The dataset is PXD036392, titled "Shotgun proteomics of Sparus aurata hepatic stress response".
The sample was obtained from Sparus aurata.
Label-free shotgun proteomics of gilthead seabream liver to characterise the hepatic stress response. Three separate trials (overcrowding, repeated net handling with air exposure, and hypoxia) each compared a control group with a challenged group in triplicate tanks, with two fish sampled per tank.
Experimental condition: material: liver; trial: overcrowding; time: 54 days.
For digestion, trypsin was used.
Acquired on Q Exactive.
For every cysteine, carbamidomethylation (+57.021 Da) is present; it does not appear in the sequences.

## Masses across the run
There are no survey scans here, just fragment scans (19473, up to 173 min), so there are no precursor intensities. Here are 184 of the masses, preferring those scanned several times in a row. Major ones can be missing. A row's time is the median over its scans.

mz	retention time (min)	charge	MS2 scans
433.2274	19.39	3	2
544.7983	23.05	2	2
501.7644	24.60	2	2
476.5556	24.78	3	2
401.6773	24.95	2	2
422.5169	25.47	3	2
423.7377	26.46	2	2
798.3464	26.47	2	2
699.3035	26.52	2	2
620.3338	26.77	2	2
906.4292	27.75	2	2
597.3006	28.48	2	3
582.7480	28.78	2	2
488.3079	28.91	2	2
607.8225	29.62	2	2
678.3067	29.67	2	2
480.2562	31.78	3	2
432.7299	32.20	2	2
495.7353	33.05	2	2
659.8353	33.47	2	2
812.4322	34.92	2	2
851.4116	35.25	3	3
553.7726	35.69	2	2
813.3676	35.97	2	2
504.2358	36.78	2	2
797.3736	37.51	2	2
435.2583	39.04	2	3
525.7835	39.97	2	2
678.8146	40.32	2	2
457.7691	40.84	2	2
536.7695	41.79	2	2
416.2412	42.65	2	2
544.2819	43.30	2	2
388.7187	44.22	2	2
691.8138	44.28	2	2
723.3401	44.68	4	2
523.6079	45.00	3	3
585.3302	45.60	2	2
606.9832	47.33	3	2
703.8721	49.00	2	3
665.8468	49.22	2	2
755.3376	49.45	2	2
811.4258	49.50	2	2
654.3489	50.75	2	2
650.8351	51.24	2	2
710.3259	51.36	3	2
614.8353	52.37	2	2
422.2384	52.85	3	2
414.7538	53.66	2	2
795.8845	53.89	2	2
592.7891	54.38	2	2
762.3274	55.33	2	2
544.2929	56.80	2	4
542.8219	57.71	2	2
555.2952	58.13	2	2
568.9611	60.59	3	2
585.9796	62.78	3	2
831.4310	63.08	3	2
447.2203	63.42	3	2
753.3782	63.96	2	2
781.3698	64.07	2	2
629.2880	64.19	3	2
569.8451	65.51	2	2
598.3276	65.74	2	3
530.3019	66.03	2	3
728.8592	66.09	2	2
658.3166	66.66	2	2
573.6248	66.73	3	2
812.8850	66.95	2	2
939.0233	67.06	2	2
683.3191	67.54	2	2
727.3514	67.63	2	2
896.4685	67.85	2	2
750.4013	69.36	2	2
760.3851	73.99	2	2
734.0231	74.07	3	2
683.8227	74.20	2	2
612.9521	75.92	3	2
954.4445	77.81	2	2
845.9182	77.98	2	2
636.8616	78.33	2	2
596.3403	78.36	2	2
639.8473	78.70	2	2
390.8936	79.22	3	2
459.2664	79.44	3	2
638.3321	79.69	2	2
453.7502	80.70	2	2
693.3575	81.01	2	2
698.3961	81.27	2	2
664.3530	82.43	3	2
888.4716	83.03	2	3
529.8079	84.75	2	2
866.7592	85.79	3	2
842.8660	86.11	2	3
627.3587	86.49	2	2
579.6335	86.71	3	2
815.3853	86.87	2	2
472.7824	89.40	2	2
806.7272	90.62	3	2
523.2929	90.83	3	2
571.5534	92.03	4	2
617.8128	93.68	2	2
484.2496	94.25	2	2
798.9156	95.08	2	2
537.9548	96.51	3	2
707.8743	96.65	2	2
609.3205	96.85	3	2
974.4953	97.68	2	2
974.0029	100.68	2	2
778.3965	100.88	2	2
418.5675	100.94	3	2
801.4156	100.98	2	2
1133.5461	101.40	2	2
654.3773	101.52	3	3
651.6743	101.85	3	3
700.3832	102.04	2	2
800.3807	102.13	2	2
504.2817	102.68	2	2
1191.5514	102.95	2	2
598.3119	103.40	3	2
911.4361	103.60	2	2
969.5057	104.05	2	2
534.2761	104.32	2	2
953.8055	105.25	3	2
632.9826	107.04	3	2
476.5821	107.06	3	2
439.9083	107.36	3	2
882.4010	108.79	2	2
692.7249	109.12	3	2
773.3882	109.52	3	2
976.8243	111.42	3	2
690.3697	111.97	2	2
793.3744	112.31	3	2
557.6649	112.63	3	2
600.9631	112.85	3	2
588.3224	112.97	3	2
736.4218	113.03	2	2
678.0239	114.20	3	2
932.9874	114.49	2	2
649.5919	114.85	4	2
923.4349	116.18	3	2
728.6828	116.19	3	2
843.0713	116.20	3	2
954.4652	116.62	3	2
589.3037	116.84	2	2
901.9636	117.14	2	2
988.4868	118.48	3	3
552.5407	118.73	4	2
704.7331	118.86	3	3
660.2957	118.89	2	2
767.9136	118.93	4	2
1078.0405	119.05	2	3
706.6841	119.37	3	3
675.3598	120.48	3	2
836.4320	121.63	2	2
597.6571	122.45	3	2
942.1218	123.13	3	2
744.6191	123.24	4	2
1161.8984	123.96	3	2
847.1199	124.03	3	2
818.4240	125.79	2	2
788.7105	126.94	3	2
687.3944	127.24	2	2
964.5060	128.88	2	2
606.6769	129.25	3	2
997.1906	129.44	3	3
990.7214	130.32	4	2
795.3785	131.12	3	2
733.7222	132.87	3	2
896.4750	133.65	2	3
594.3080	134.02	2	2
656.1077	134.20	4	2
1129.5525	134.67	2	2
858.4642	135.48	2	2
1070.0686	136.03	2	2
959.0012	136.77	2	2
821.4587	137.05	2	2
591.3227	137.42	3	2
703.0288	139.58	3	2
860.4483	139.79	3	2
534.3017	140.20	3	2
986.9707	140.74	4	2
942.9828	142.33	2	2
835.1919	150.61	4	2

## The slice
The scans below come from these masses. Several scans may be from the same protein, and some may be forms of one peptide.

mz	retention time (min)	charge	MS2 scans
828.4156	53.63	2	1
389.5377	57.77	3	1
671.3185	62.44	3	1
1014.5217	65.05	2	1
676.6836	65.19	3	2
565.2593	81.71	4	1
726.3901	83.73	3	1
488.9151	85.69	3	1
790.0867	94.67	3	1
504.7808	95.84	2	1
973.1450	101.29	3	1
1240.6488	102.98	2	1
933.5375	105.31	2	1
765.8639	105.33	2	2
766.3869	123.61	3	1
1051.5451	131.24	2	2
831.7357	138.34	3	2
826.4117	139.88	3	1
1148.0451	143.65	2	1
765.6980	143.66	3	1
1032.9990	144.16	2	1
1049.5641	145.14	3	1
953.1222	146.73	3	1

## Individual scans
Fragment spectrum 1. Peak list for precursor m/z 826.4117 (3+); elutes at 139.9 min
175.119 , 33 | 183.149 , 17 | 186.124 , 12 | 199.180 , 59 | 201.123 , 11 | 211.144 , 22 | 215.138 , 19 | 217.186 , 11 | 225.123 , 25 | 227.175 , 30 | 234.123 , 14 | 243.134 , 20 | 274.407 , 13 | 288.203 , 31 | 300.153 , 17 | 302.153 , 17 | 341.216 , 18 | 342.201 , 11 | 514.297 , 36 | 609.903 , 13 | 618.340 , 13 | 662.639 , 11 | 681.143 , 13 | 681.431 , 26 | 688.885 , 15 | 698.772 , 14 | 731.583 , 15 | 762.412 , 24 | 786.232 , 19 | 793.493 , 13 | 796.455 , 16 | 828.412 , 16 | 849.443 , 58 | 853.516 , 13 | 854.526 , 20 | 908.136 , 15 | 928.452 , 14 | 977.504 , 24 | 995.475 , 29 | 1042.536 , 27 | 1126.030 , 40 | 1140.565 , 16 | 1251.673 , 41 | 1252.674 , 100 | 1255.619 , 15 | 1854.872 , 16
Labelled peaks: y1 = 175.119, a2 = 199.180, b2 = 227.175, y2 = 288.203, b3 = 341.216, y4 = 514.297, y6 = 762.412, y7 = 849.443, y8 = 977.504, y16(2+) = 995.475, y18(2+) = 1126.030, y9 = 1140.565
Leading candidate: LLNFMTARDQFYQSFTPEIR
Reliability: confident
Alternatives: -

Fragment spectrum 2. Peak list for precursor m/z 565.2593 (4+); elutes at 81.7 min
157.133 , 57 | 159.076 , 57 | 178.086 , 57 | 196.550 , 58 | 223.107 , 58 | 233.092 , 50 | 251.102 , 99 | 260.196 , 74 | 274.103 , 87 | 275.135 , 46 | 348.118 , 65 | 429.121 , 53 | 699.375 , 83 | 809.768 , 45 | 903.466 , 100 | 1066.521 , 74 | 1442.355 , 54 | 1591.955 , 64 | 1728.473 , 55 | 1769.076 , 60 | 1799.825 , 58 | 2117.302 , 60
Labelled peaks: a2 = 223.107, b2-H2O = 233.092, b2 = 251.102, y2 = 260.196, internal-SDA = 274.103, b3-H2O = 348.118, y6 = 699.375, y8 = 903.466, y9 = 1066.521
Leading candidate: YSDALEDGGFHYGFNSTHLK
Reliability: fairly confident
Alternatives: -

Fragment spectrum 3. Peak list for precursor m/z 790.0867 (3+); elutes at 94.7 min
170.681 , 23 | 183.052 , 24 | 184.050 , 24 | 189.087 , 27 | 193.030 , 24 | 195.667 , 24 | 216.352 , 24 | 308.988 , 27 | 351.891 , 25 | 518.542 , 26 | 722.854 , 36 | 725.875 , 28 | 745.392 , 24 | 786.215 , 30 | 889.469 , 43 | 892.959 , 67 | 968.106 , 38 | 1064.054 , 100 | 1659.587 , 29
Labelled peaks: y12(2+) = 722.854, y15(2+) = 892.959, y18(2+) = 1064.054
Leading candidate: IQTLQLQVDEAEERELAVQR
Reliability: tentative
Alternatives: -

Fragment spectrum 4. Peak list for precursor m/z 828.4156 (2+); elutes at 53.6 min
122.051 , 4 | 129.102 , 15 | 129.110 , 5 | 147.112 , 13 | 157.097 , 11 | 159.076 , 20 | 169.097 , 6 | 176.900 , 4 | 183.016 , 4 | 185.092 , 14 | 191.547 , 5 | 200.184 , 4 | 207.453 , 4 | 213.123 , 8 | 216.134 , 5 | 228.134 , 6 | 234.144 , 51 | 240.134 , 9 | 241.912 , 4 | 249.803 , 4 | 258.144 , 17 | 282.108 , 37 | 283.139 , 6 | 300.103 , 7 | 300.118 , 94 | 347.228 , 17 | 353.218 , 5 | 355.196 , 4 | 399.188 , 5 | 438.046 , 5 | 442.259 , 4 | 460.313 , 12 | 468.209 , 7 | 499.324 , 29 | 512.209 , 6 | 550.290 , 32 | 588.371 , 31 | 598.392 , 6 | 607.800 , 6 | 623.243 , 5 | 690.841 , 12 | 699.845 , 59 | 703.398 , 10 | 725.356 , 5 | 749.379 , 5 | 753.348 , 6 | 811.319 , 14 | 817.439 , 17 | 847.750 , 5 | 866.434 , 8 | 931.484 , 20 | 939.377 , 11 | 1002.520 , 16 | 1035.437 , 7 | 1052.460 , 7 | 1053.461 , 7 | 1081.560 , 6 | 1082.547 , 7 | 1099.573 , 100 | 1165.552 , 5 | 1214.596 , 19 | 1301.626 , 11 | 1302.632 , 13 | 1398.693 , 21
Labelled peaks: y1-H2O = 129.102, y1 = 147.112, internal-GV = 157.097, b2 = 159.076, internal-PA = 169.097, internal-PS = 185.092, y2-H2O = 216.134, y2 = 234.144, b3-H2O = 240.134, b3 = 258.144, internal-PSD-H2O = 282.108, internal-PAN = 283.139, internal-PSD = 300.118, y3 = 347.228, b4 = 355.196, internal-VPSD = 399.188, y4 = 460.313, internal-PSDPA = 468.209, internal-PANNN[+0.9840] = 512.209, y11(2+) = 550.290, y6 = 588.371, y12(2+) = 607.800, y14-H2O(2+) = 690.841, y14(2+) = 699.845, y7 = 703.398, y15(2+) = 749.379, y8 = 817.439, y9 = 931.484, y10 = 1002.520, y11-H2O = 1081.560, y11-NH3 = 1082.547, y11 = 1099.573, y12 = 1214.596, y13 = 1301.626, y13 iso1 = 1302.632, y14 = 1398.693
Leading candidate: TGVPSDPANNN[+0.9840]GALISK
Reliability: confident
Alternatives: -

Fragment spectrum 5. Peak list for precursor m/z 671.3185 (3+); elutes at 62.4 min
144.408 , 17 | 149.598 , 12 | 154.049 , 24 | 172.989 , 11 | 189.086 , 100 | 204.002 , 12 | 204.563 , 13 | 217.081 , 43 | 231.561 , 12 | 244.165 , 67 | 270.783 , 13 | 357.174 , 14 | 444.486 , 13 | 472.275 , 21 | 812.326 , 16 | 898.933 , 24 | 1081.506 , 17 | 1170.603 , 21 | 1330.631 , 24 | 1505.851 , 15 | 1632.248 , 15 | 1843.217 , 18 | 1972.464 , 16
Labelled peaks: a2 = 189.086, b2 = 217.081, y2 = 244.165, internal-DQL = 357.174, y4 = 472.275, y11 = 1170.603, y12 = 1330.631
Leading candidate: SEGGTIHCGEGVDQLDLPK
Reliability: fairly confident
Alternatives: -

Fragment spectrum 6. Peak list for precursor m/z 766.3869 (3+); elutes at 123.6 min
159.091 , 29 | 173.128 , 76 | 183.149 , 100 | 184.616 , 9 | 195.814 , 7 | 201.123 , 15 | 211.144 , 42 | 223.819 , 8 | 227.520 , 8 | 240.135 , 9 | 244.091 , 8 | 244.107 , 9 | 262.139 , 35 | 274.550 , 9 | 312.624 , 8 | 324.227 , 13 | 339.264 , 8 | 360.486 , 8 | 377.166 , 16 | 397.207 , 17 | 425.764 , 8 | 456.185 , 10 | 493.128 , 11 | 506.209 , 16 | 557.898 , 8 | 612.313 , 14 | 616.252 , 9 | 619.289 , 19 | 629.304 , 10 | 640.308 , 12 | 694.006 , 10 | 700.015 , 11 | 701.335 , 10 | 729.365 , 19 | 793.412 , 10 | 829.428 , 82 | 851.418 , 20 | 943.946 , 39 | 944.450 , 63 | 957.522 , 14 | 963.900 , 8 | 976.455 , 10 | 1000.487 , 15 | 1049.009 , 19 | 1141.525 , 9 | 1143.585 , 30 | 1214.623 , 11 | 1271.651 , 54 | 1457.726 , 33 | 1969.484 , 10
Labelled peaks: W immonium = 159.091, a2 = 173.128, internal-IP-CO = 183.149, b2 = 201.123, internal-IP = 211.144, internal-GEG = 244.091, internal-GW = 244.107, y2 = 262.139, internal-IPL = 324.227, y3 = 377.166, internal-PLGE = 397.207, y4 = 506.209, y5 = 619.289, internal-PLGEGW = 640.308, y13(2+) = 729.365, y7 = 829.428, y17(2+) = 943.946, y17(2+) iso1 = 944.450, y8 = 957.522, y18(2+) = 1000.487, y19(2+) = 1049.009, y10 = 1143.585, y11 = 1214.623, y12 = 1271.651, y13 = 1457.726
Leading candidate: SIPLGEGWWGAGEKPLLEDDK
Reliability: confident
Alternatives: -

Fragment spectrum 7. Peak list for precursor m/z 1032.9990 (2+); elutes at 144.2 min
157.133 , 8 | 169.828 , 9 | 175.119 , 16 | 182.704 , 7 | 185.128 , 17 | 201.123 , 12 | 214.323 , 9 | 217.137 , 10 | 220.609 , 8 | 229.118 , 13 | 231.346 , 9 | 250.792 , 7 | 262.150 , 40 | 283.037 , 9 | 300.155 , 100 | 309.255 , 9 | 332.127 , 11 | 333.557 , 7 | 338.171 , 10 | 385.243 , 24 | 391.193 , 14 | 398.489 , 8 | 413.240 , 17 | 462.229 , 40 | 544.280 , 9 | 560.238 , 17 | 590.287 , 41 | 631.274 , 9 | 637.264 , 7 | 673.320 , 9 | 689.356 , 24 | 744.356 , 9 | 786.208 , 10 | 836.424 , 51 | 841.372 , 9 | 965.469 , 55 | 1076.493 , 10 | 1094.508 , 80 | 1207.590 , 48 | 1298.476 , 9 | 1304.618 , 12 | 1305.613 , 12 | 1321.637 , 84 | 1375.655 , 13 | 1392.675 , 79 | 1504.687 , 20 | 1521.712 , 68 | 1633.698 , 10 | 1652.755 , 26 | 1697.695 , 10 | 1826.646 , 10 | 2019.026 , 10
Labelled peaks: a2 = 157.133, y1 = 175.119, b2 = 185.128, internal-DL-CO = 201.123, internal-DL = 229.118, y2 = 262.150, b3 = 300.155, internal-MEA = 332.127, a4 = 385.243, y3 = 391.193, b4 = 413.240, y4 = 462.229, b5 = 544.280, y5 = 590.287, b6 = 673.320, y6 = 689.356, b7 = 744.356, y7 = 836.424, b8-NH3 = 841.372, y8 = 965.469, y9-H2O = 1076.493, y9 = 1094.508, y10 = 1207.590, y11-NH3 = 1304.618, y11-NH3 iso1 = 1305.613, y11 = 1321.637, y12-NH3 = 1375.655, y12 = 1392.675, y13-NH3 = 1504.687, y13 = 1521.712, y14 = 1652.755
Leading candidate: LADLMEANLEEFVQAESR
Reliability: confident
Alternatives: -

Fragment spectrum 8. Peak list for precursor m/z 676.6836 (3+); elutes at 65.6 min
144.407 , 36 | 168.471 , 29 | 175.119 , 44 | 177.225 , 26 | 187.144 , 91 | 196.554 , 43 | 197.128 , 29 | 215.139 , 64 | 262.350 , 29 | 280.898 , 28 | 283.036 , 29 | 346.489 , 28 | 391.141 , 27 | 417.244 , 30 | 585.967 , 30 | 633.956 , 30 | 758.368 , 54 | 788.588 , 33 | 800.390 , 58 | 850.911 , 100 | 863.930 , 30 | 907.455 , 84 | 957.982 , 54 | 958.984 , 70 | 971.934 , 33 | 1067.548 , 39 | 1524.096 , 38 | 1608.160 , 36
Labelled peaks: y1 = 175.119, a2 = 187.144, b2-H2O = 197.128, b2 = 215.139, y3 = 417.244, y6 = 758.368, y13(2+) = 800.390, y14(2+) = 850.911, y15(2+) = 907.455, y16(2+) = 957.982
Leading candidate: ITITNDQNRLTPEDIER
Reliability: fairly confident
Alternatives: -

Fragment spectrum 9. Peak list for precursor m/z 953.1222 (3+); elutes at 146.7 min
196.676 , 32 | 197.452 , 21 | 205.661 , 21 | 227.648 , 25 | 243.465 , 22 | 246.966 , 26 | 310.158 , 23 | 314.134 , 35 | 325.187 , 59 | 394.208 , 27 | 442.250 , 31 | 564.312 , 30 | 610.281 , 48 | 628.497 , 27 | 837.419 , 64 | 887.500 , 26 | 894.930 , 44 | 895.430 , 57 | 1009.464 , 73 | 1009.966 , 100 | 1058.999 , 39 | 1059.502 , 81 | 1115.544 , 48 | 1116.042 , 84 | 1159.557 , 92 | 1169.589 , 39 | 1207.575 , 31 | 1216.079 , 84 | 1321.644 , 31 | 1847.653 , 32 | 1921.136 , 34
Labelled peaks: b3 = 314.134, internal-PLN = 325.187, y4 = 564.312, b6-H2O = 610.281, y13(2+) = 837.419, y14(2+) = 894.930, y14(2+) iso1 = 895.430, y16(2+) = 1009.464, y16(2+) iso1 = 1009.966, y17(2+) = 1058.999, y17(2+) iso1 = 1059.502, y18(2+) = 1115.544, y18(2+) iso1 = 1116.042, y9 = 1169.589, y20-NH3(2+) = 1207.575, y20(2+) = 1216.079
Leading candidate: [+42.0106]-SSPLNSLVNDDGRYQESFELFLER
Reliability: fairly confident
Alternatives: -

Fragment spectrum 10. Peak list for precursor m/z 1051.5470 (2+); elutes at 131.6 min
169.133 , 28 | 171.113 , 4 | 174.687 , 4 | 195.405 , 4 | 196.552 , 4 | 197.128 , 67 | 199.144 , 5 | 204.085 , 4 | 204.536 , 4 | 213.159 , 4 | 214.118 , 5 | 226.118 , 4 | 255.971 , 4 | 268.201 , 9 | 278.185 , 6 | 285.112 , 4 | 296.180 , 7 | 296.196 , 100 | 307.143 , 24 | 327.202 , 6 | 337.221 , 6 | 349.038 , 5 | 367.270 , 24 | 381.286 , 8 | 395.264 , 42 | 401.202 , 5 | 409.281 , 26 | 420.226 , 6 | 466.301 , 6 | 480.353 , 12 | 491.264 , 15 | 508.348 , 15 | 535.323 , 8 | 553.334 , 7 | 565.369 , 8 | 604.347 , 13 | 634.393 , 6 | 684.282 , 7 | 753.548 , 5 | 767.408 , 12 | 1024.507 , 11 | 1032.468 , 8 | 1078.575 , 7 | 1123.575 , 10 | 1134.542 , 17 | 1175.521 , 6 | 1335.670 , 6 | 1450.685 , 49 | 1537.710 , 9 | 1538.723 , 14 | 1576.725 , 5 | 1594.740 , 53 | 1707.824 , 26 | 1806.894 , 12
Labelled peaks: a2 = 169.133, internal-LG = 171.113, b2 = 197.128, internal-VV = 199.144, internal-VL = 213.159, a3 = 268.201, b3-H2O = 278.185, b3 = 296.196, y2 = 307.143, a4 = 367.270, b4 = 395.264, internal-PVVL = 409.281, y3 = 420.226, internal-PVVLG = 466.301, a5 = 480.353, y4 = 491.264, b5 = 508.348, internal-PVVLGS = 553.334, b6 = 565.369, y5 = 604.347, b7-H2O = 634.393, internal-PDDVQE = 684.282, y6 = 767.408, y8 = 1024.507, b11 = 1078.575, y9 = 1123.575, b13 = 1335.670, y12 = 1450.685, y13 = 1537.710, y13 iso1 = 1538.723, y14-H2O = 1576.725, y14 = 1594.740, y15 = 1707.824, y16 = 1806.894
Leading candidate: VPVVLGSPDDVQEYLAICK
Reliability: confident
Alternatives: -

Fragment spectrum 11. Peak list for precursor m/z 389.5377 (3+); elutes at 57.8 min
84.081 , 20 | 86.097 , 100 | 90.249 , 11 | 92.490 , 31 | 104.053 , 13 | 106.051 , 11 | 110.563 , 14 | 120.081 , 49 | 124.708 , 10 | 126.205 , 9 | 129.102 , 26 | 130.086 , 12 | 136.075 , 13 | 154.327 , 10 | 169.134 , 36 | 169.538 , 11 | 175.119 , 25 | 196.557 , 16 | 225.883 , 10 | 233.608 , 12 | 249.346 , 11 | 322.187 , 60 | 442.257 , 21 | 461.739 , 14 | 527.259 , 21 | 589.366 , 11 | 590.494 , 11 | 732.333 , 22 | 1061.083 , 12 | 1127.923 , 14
Labelled peaks: L/I immonium = 86.097, M immonium = 104.053, F immonium = 120.081, y1 = 175.119, y2 = 322.187, y7(2+) = 461.739, y8(2+) = 527.259
Leading candidate: LMSLREDFR
Reliability: fairly confident
Alternatives: -

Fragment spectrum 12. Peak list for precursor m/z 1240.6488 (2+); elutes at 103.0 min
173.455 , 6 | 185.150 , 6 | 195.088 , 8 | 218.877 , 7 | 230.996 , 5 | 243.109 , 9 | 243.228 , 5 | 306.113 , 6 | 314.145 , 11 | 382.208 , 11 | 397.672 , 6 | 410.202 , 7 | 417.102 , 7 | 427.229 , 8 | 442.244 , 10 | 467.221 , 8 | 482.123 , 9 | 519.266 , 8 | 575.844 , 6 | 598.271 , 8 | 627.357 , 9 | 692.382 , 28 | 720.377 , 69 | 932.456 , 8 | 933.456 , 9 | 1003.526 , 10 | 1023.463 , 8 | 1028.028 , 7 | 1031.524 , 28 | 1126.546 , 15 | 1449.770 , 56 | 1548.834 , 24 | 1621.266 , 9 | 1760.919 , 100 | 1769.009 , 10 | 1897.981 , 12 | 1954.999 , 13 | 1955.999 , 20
Labelled peaks: internal-GH = 195.088, b3 = 243.109, b4 = 314.145, b5-NH3 = 410.202, b5 = 427.229, a8 = 692.382, b8 = 720.377, b10 = 932.456, b10 iso1 = 933.456, b21(2+) = 1003.526, b11 = 1031.524, y11 = 1126.546, y14 = 1449.770, y15 = 1548.834, y17 = 1760.919, y18 = 1897.981, y19 = 1954.999, y19 iso1 = 1955.999
Leading candidate: AGNALVGHPDVPLISFTGSTATAQR
Reliability: fairly confident
Alternatives: -

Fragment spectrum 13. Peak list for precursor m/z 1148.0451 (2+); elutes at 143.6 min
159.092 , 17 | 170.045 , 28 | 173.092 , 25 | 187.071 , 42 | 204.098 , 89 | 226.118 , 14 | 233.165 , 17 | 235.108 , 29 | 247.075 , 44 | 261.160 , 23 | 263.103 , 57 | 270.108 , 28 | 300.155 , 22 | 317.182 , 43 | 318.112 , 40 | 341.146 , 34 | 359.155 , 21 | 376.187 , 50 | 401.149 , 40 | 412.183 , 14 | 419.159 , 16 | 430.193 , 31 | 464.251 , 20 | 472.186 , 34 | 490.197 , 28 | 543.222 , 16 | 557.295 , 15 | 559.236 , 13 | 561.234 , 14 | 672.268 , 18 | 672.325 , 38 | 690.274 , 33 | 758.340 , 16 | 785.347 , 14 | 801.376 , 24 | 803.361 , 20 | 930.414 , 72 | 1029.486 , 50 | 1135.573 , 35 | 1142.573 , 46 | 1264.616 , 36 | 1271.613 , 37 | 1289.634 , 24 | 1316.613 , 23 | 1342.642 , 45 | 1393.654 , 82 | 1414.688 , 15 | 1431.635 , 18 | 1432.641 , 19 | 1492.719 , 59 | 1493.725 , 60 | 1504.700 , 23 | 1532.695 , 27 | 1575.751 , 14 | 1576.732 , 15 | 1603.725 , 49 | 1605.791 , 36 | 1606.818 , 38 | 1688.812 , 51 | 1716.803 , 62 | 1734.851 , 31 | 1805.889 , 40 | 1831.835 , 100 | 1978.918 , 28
Labelled peaks: internal-AT = 173.092, y2-NH3 = 187.071, y2 = 204.098, internal-FL-CO = 233.165, internal-DF-CO = 235.108, b2 = 247.075, internal-FL = 261.160, internal-DF = 263.103, y3-NH3 = 300.155, y3 = 317.182, b3 = 318.112, internal-DATA = 359.155, internal-LDF = 376.187, b4-H2O = 401.149, b4 = 419.159, y4 = 464.251, b5-H2O = 472.186, b5 = 490.197, b6-H2O = 543.222, b6 = 561.234, b7-H2O = 672.268, b7 = 690.274, b14-NH3(2+) = 758.340, b8-H2O = 785.347, b8 = 803.361, y10 = 1135.573, y11 = 1264.616, b12 = 1316.613, y12 = 1393.654, b13 = 1431.635, b13 iso1 = 1432.641, y13 = 1492.719, y13 iso1 = 1493.725, a14 = 1504.700, b14 = 1532.695, b15 = 1603.725, a16 = 1688.812, b16 = 1716.803, y15 = 1734.851, y16 = 1805.889, b17 = 1831.835, b18 = 1978.918
Leading candidate: MDATAAELVEERDTALDFLGQ
Reliability: confident
Alternatives: -

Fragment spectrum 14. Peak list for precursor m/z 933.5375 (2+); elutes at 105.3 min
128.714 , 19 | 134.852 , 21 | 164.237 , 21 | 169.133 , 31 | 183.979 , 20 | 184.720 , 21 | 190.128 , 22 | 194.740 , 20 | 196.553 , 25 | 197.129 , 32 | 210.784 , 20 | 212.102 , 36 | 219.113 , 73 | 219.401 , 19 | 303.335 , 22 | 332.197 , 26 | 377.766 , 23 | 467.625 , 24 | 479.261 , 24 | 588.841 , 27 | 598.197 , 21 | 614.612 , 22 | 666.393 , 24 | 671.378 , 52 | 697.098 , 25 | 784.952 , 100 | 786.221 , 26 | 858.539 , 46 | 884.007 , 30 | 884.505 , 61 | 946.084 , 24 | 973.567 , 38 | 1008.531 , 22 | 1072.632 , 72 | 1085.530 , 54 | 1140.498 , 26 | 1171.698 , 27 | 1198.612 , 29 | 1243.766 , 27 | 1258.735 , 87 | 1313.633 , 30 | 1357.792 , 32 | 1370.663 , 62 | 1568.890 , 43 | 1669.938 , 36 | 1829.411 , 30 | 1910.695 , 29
Labelled peaks: a2 = 169.133, b2 = 197.129, y14(2+) = 784.952, y7 = 858.539, y16(2+) = 884.007, y16(2+) iso1 = 884.505, y8 = 973.567, b10 = 1008.531, y9 = 1072.632, y10 = 1171.698, y11 = 1258.735, y12 = 1357.792, y14 = 1568.890, y15 = 1669.938
Leading candidate: VPTPNVSVVDLTVRLEK
Reliability: fairly confident
Alternatives: -

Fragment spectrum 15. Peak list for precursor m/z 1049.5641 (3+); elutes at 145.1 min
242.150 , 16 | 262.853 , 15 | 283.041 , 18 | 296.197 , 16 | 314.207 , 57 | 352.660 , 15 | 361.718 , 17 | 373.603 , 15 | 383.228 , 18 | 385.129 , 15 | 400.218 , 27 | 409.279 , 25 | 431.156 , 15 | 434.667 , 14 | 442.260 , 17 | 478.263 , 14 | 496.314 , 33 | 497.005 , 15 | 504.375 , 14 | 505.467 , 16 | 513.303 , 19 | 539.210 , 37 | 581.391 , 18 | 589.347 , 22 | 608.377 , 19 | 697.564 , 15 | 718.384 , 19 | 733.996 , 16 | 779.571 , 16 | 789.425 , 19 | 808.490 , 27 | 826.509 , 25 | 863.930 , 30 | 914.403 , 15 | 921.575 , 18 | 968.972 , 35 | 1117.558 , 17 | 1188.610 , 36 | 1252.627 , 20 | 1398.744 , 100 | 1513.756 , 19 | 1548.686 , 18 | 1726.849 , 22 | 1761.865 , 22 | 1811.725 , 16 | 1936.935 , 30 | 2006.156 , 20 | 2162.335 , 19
Labelled peaks: internal-IQ = 242.150, b3-H2O = 296.197, b3 = 314.207, internal-SIQA = 400.218, b4-H2O = 409.279, b5-H2O = 496.314, internal-PNPDD = 539.210, y4 = 589.347, y5 = 718.384, y6 = 789.425, b8-H2O = 808.490, b8 = 826.509, b9-H2O = 921.575, y17(2+) = 968.972, y9 = 1117.558, y10 = 1188.610, y12 = 1398.744, y13 = 1513.756, y17 = 1936.935
Leading candidate: TVLLSIQALLSAPNPDDPLANDVAEQWKK
Reliability: fairly confident
Alternatives: -

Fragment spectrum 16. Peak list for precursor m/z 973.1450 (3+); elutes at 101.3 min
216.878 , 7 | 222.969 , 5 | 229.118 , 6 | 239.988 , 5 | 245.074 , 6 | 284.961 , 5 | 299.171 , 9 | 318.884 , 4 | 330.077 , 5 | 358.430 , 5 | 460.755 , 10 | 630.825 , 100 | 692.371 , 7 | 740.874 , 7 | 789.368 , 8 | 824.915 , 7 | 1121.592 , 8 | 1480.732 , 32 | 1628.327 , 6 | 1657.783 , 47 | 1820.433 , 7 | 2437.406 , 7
Labelled peaks: b2 = 229.118, y7(2+) = 460.755, y10(2+) = 630.825, b16 = 1657.783
Leading candidate: DLVAVMSAVRDGQEADPQDNNRVVYR
Reliability: tentative
Alternatives: -

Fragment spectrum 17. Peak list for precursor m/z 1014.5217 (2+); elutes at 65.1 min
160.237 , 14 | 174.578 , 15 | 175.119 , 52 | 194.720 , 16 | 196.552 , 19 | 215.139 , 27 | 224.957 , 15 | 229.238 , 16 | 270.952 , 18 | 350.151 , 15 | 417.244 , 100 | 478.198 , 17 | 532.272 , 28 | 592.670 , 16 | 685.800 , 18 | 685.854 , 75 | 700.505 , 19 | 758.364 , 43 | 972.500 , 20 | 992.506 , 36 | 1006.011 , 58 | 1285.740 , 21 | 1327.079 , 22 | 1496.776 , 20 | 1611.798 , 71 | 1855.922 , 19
The same neutral mass as scan 8, at another charge. Shared peaks include scan 8's b2, y1, y3 and y6.
Labelled peaks: y1 = 175.119, b2 = 215.139, y3 = 417.244, y4 = 532.272, y11(2+) = 685.854, y6 = 758.364, y8 = 972.500, prec-NH3(2+) = 1006.011, b13 = 1496.776, b14 = 1611.798
Leading candidate: ITITNDQNRLTPEDIER
Reliability: fairly confident
Alternatives: -

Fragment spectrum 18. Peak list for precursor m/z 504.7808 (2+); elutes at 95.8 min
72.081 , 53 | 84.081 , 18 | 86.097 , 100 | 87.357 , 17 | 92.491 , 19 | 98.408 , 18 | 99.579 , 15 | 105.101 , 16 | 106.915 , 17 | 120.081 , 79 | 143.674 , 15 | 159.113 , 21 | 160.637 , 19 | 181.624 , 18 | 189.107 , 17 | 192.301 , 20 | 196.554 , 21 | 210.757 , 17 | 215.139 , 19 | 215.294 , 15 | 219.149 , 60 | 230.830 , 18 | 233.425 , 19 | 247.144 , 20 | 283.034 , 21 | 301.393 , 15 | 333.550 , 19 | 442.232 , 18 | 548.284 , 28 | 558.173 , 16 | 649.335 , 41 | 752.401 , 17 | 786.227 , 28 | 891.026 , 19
Labelled peaks: V immonium = 72.081, L/I immonium = 86.097, F immonium = 120.081, internal-LT = 215.139, a2 = 219.149, b2 = 247.144, y4 = 548.284, y5 = 649.335
Leading candidate: VFLTLMER
Reliability: fairly confident
Alternatives: -

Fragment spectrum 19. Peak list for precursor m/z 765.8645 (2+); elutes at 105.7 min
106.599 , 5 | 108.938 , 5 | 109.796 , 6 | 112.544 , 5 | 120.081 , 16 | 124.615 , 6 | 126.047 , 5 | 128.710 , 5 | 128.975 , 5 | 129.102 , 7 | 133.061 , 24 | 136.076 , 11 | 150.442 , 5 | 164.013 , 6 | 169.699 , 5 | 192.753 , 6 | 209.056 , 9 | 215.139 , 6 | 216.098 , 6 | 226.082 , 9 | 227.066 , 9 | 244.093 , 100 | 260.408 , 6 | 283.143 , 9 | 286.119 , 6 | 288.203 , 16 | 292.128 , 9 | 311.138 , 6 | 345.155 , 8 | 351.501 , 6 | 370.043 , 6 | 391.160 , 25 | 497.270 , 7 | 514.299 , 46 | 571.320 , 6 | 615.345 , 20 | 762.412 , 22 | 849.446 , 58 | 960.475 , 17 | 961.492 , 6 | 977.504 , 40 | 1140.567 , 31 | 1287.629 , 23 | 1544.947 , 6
Compared with scan 1, the neutral mass is about 946.50 Da lighter. Recurring here: scan 1's y2, y4, y6, y7, y8 and y9.
Labelled peaks: F immonium = 120.081, Y immonium = 136.076, a2 = 216.098, b2-H2O = 226.082, b2-NH3 = 227.066, b2 = 244.093, internal-FY-CO = 283.143, y2 = 288.203, internal-YQ = 292.128, internal-FY = 311.138, b3 = 391.160, y4-NH3 = 497.270, y4 = 514.299, y5 = 615.345, y6 = 762.412, y7 = 849.446, y8-NH3 = 960.475, y8 = 977.504, y9 = 1140.567, y10 = 1287.629
Leading candidate: DQFYQSFTPEIR
Reliability: confident
Alternatives: -

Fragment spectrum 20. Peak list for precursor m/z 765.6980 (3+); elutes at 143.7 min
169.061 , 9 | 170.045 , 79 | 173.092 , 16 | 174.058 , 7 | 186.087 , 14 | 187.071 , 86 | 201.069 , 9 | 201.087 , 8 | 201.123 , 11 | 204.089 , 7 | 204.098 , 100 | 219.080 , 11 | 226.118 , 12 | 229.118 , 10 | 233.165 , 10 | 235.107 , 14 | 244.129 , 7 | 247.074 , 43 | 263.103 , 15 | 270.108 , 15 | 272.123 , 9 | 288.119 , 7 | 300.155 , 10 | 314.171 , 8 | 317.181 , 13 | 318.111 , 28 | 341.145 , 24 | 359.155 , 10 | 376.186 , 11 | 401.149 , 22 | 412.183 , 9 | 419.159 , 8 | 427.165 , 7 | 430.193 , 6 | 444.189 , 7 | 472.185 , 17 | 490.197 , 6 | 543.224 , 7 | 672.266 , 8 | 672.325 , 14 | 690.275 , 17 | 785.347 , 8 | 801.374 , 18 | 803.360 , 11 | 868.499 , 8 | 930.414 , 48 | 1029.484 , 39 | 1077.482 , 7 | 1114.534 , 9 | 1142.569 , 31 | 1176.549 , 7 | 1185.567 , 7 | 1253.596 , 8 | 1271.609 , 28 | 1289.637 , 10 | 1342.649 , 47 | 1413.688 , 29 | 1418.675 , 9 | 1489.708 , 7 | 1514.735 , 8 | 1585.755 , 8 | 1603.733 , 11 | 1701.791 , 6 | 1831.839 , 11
The same neutral mass as scan 13, in a different charge state and at about the same time. The peaks in common include that scan's b4, b5, b7, b8, b15, b17, y2 and y3.
Labelled peaks: y2-H2O = 186.087, y2-NH3 = 187.071, y2 = 204.098, a2 = 219.080, internal-ATA-H2O = 226.118, internal-ATA = 244.129, b2 = 247.074, internal-DAT-H2O = 270.108, internal-AAE = 272.123, internal-DAT = 288.119, y3-NH3 = 300.155, internal-AEL = 314.171, y3 = 317.181, b3 = 318.111, internal-DATA = 359.155, internal-LDF = 376.186, b4-H2O = 401.149, b4 = 419.159, b5-H2O = 472.185, b5 = 490.197, b6-H2O = 543.224, b7-H2O = 672.266, b7 = 690.275, b8-H2O = 785.347, b8 = 803.360, b15 = 1603.733, b17 = 1831.839
Leading candidate: MDATAAELVEERDTALDFLGQ
Reliability: confident
Alternatives: -

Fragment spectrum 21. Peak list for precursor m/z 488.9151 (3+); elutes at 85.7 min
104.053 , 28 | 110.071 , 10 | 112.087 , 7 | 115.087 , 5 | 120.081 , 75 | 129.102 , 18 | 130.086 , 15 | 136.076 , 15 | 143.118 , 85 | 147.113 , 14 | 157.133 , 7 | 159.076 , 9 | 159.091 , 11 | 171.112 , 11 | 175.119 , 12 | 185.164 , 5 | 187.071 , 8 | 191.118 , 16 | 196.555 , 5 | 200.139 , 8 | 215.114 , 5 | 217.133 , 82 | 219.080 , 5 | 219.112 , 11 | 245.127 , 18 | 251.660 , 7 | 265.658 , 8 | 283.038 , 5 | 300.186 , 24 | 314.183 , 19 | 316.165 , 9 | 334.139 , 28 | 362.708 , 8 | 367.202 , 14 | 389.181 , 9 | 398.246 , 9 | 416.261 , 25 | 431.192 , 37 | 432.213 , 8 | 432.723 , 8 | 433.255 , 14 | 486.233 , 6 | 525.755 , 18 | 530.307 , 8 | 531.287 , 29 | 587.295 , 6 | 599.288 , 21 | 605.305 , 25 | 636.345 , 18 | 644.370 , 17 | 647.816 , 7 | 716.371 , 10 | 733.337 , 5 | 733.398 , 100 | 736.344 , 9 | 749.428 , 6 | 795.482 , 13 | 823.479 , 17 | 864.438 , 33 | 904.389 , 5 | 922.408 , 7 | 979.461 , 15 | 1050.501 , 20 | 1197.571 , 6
Labelled peaks: M immonium = 104.053, R-NH3 immonium = 112.087, F immonium = 120.081, y1-H2O = 129.102, y1-NH3 = 130.086, a2 = 143.118, y1 = 147.113, internal-AD-CO = 159.076, b2 = 171.112, internal-AD = 187.071, internal-FA-CO = 191.118, internal-PF-CO = 217.133, internal-FA = 219.112, internal-PF = 245.127, internal-PFA = 316.165, internal-FAD = 334.139, y6(2+) = 367.202, internal-PFAD = 431.192, y11(3+) = 432.213, y7(2+) = 432.723, y9(2+) = 525.755, internal-PGRFE = 587.295, y10(2+) = 599.288, y5 = 636.345, y11(2+) = 647.816, y6-NH3 = 716.371, y6 = 733.398, y7 = 864.438, y8 = 979.461, y9 = 1050.501, y10 = 1197.571
Leading candidate: GIPFADMPGRFEK
Reliability: confident
Alternatives: -

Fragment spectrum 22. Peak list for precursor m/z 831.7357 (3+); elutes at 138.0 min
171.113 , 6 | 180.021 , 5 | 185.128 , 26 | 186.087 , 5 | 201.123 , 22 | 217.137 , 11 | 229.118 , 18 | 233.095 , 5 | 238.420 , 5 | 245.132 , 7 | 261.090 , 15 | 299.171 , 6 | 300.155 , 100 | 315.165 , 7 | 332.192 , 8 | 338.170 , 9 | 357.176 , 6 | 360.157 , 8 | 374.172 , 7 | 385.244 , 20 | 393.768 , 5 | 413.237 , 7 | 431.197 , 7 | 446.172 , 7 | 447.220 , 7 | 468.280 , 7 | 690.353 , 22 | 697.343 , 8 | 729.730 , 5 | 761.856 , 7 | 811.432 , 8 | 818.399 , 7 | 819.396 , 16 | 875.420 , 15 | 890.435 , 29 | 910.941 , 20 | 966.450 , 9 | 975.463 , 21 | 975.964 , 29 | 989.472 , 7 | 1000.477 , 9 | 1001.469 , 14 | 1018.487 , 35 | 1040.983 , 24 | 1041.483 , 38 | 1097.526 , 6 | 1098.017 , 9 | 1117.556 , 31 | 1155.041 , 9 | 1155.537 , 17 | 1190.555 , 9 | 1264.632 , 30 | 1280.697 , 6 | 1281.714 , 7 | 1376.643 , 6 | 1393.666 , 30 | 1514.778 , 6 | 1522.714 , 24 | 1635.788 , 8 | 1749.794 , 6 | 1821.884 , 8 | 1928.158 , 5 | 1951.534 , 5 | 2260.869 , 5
Compared with scan 7, the neutral mass is about 428.20 Da heavier. Shared peaks include scan 7's b2, b3 and b4. Shifted by that mass: scan 7's y2 to 690.353 (y6 here), y3 to 819.396 (y7 here), y4 to 890.435 (y8 here), y5 to 1018.487 (y9 here), y6 to 1117.556 (y10 here).
Labelled peaks: b2 = 185.128, internal-AN = 186.087, internal-DL-CO = 201.123, internal-LM-CO = 217.137, internal-DL = 229.118, internal-ME-CO = 233.095, internal-LM = 245.132, internal-ME = 261.090, internal-ANL = 299.171, b3 = 300.155, y3-NH3 = 315.165, y3 = 332.192, internal-NLE = 357.176, internal-DLM = 360.157, internal-LME = 374.172, a4 = 385.244, b4 = 413.237, internal-ADLM = 431.197, internal-MEAN = 446.172, y4 = 447.220, y6 = 690.353, y12(2+) = 697.343, y13(2+) = 761.856, y14(2+) = 818.399, y7 = 819.396, y15(2+) = 875.420, y8 = 890.435, y16(2+) = 910.941, y17-H2O(2+) = 966.450, y17(2+) = 975.463, y17(2+) iso1 = 975.964, y9-H2O = 1000.477, y9-NH3 = 1001.469, y9 = 1018.487, y18(2+) = 1040.983, y18(2+) iso1 = 1041.483, y19(2+) = 1097.526, y10 = 1117.556, y20(2+) = 1155.041, y20(2+) iso1 = 1155.537, y21(2+) = 1190.555, y11 = 1264.632, b12 = 1376.643, y12 = 1393.666, y13 = 1522.714, y14 = 1635.788
Leading candidate: LADLMEANLEEFVQAESRDQGK
Reliability: confident
Alternatives: -

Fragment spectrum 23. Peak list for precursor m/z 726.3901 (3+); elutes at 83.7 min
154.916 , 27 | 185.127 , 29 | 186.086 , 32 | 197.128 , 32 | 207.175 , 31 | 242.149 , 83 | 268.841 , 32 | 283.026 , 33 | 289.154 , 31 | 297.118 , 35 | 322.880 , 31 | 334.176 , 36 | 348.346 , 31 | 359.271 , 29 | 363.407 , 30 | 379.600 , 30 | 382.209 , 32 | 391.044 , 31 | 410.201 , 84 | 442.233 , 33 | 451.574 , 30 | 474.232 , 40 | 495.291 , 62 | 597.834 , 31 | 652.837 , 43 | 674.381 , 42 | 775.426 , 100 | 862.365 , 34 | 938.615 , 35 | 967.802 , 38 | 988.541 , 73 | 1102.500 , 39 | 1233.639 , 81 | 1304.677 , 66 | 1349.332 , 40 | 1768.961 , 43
Labelled peaks: b3 = 242.149, internal-LYG = 334.176, b5-NH3 = 410.201, y13(2+) = 652.837, y6 = 674.381, y7 = 775.426, y9 = 988.541, y12 = 1233.639, y13 = 1304.677
Leading candidate: AGIANLYGIAGSTNVTGDQVKK
Reliability: fairly confident
Alternatives: -

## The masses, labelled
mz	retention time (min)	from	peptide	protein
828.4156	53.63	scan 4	TGVPSDPANNN[+0.9840]GALISK	ALDH8A1
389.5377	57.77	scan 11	LMSLREDFR	-
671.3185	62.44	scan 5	SEGGTIHCGEGVDQLDLPK	ALDH8A1
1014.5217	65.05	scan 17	ITITNDQNRLTPEDIER	HSPA5
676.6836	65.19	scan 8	ITITNDQNRLTPEDIER	HSPA5
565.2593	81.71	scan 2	YSDALEDGGFHYGFNSTHLK	Epoxide hydrolase 1 (A0A671YVR0)
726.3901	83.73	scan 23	AGIANLYGIAGSTNVTGDQVKK	fbp1b
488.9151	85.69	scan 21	GIPFADMPGRFEK	CEL
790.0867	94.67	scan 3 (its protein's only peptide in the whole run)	IQTLQLQVDEAEERELAVQR (uncertain)	tpm4b, if the peptide is right (rests on one peptide)
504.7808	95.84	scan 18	VFLTLMER	Epoxide hydrolase 1 (A0A671YVR0)
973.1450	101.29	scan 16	DLVAVMSAVRDGQEADPQDNNRVVYR (uncertain)	LTA4H, if the peptide is right
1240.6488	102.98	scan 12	AGNALVGHPDVPLISFTGSTATAQR	ALDH8A1
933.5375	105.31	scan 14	VPTPNVSVVDLTVRLEK	GAPDH
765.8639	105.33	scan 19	DQFYQSFTPEIR	hnmt
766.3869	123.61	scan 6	SIPLGEGWWGAGEKPLLEDDK	Epoxide hydrolase 1 (A0A671YVR0)
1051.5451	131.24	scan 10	VPVVLGSPDDVQEYLAICK	fbp1b
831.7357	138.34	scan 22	LADLMEANLEEFVQAESRDQGK	ALDH8A1
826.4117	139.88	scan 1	LLNFMTARDQFYQSFTPEIR	hnmt
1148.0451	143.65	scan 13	MDATAAELVEERDTALDFLGQ	MDH1
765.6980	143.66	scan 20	MDATAAELVEERDTALDFLGQ	MDH1
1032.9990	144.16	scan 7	LADLMEANLEEFVQAESR	ALDH8A1
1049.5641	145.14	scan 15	TVLLSIQALLSAPNPDDPLANDVAEQWKK	ube2nb
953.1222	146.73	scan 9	[+42.0106]-SSPLNSLVNDDGRYQESFELFLER	hnmt

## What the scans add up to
- Scans 1, 9 and 19: 3 peptides of Histamine N-methyltransferase (hnmt, A0A671XNE4). These scans cover residues 2-25 and 488-507 of its 539 residues.
- Scans 2, 6 and 18: 3 peptides of Epoxide hydrolase 1 (LOC115596303, A0A671YVR0). These scans cover residues 180-200, 225-244 and 354-361 of its 602 residues.
- Scans 4, 5, 7, 12 and 22: 5 peptides of 2-aminomuconic semialdehyde dehydrogenase (ALDH8A1, A0A671W9X5). These scans cover residues 77-98, 215-239, 317-333 and 348-366 of its 488 residues.
- Scans 10 and 23: 2 peptides of Fructose-1,6-bisphosphatase 1 (fbp1b, A0A671VE97). These scans cover residues 52-73 and 315-333 of its 337 residues.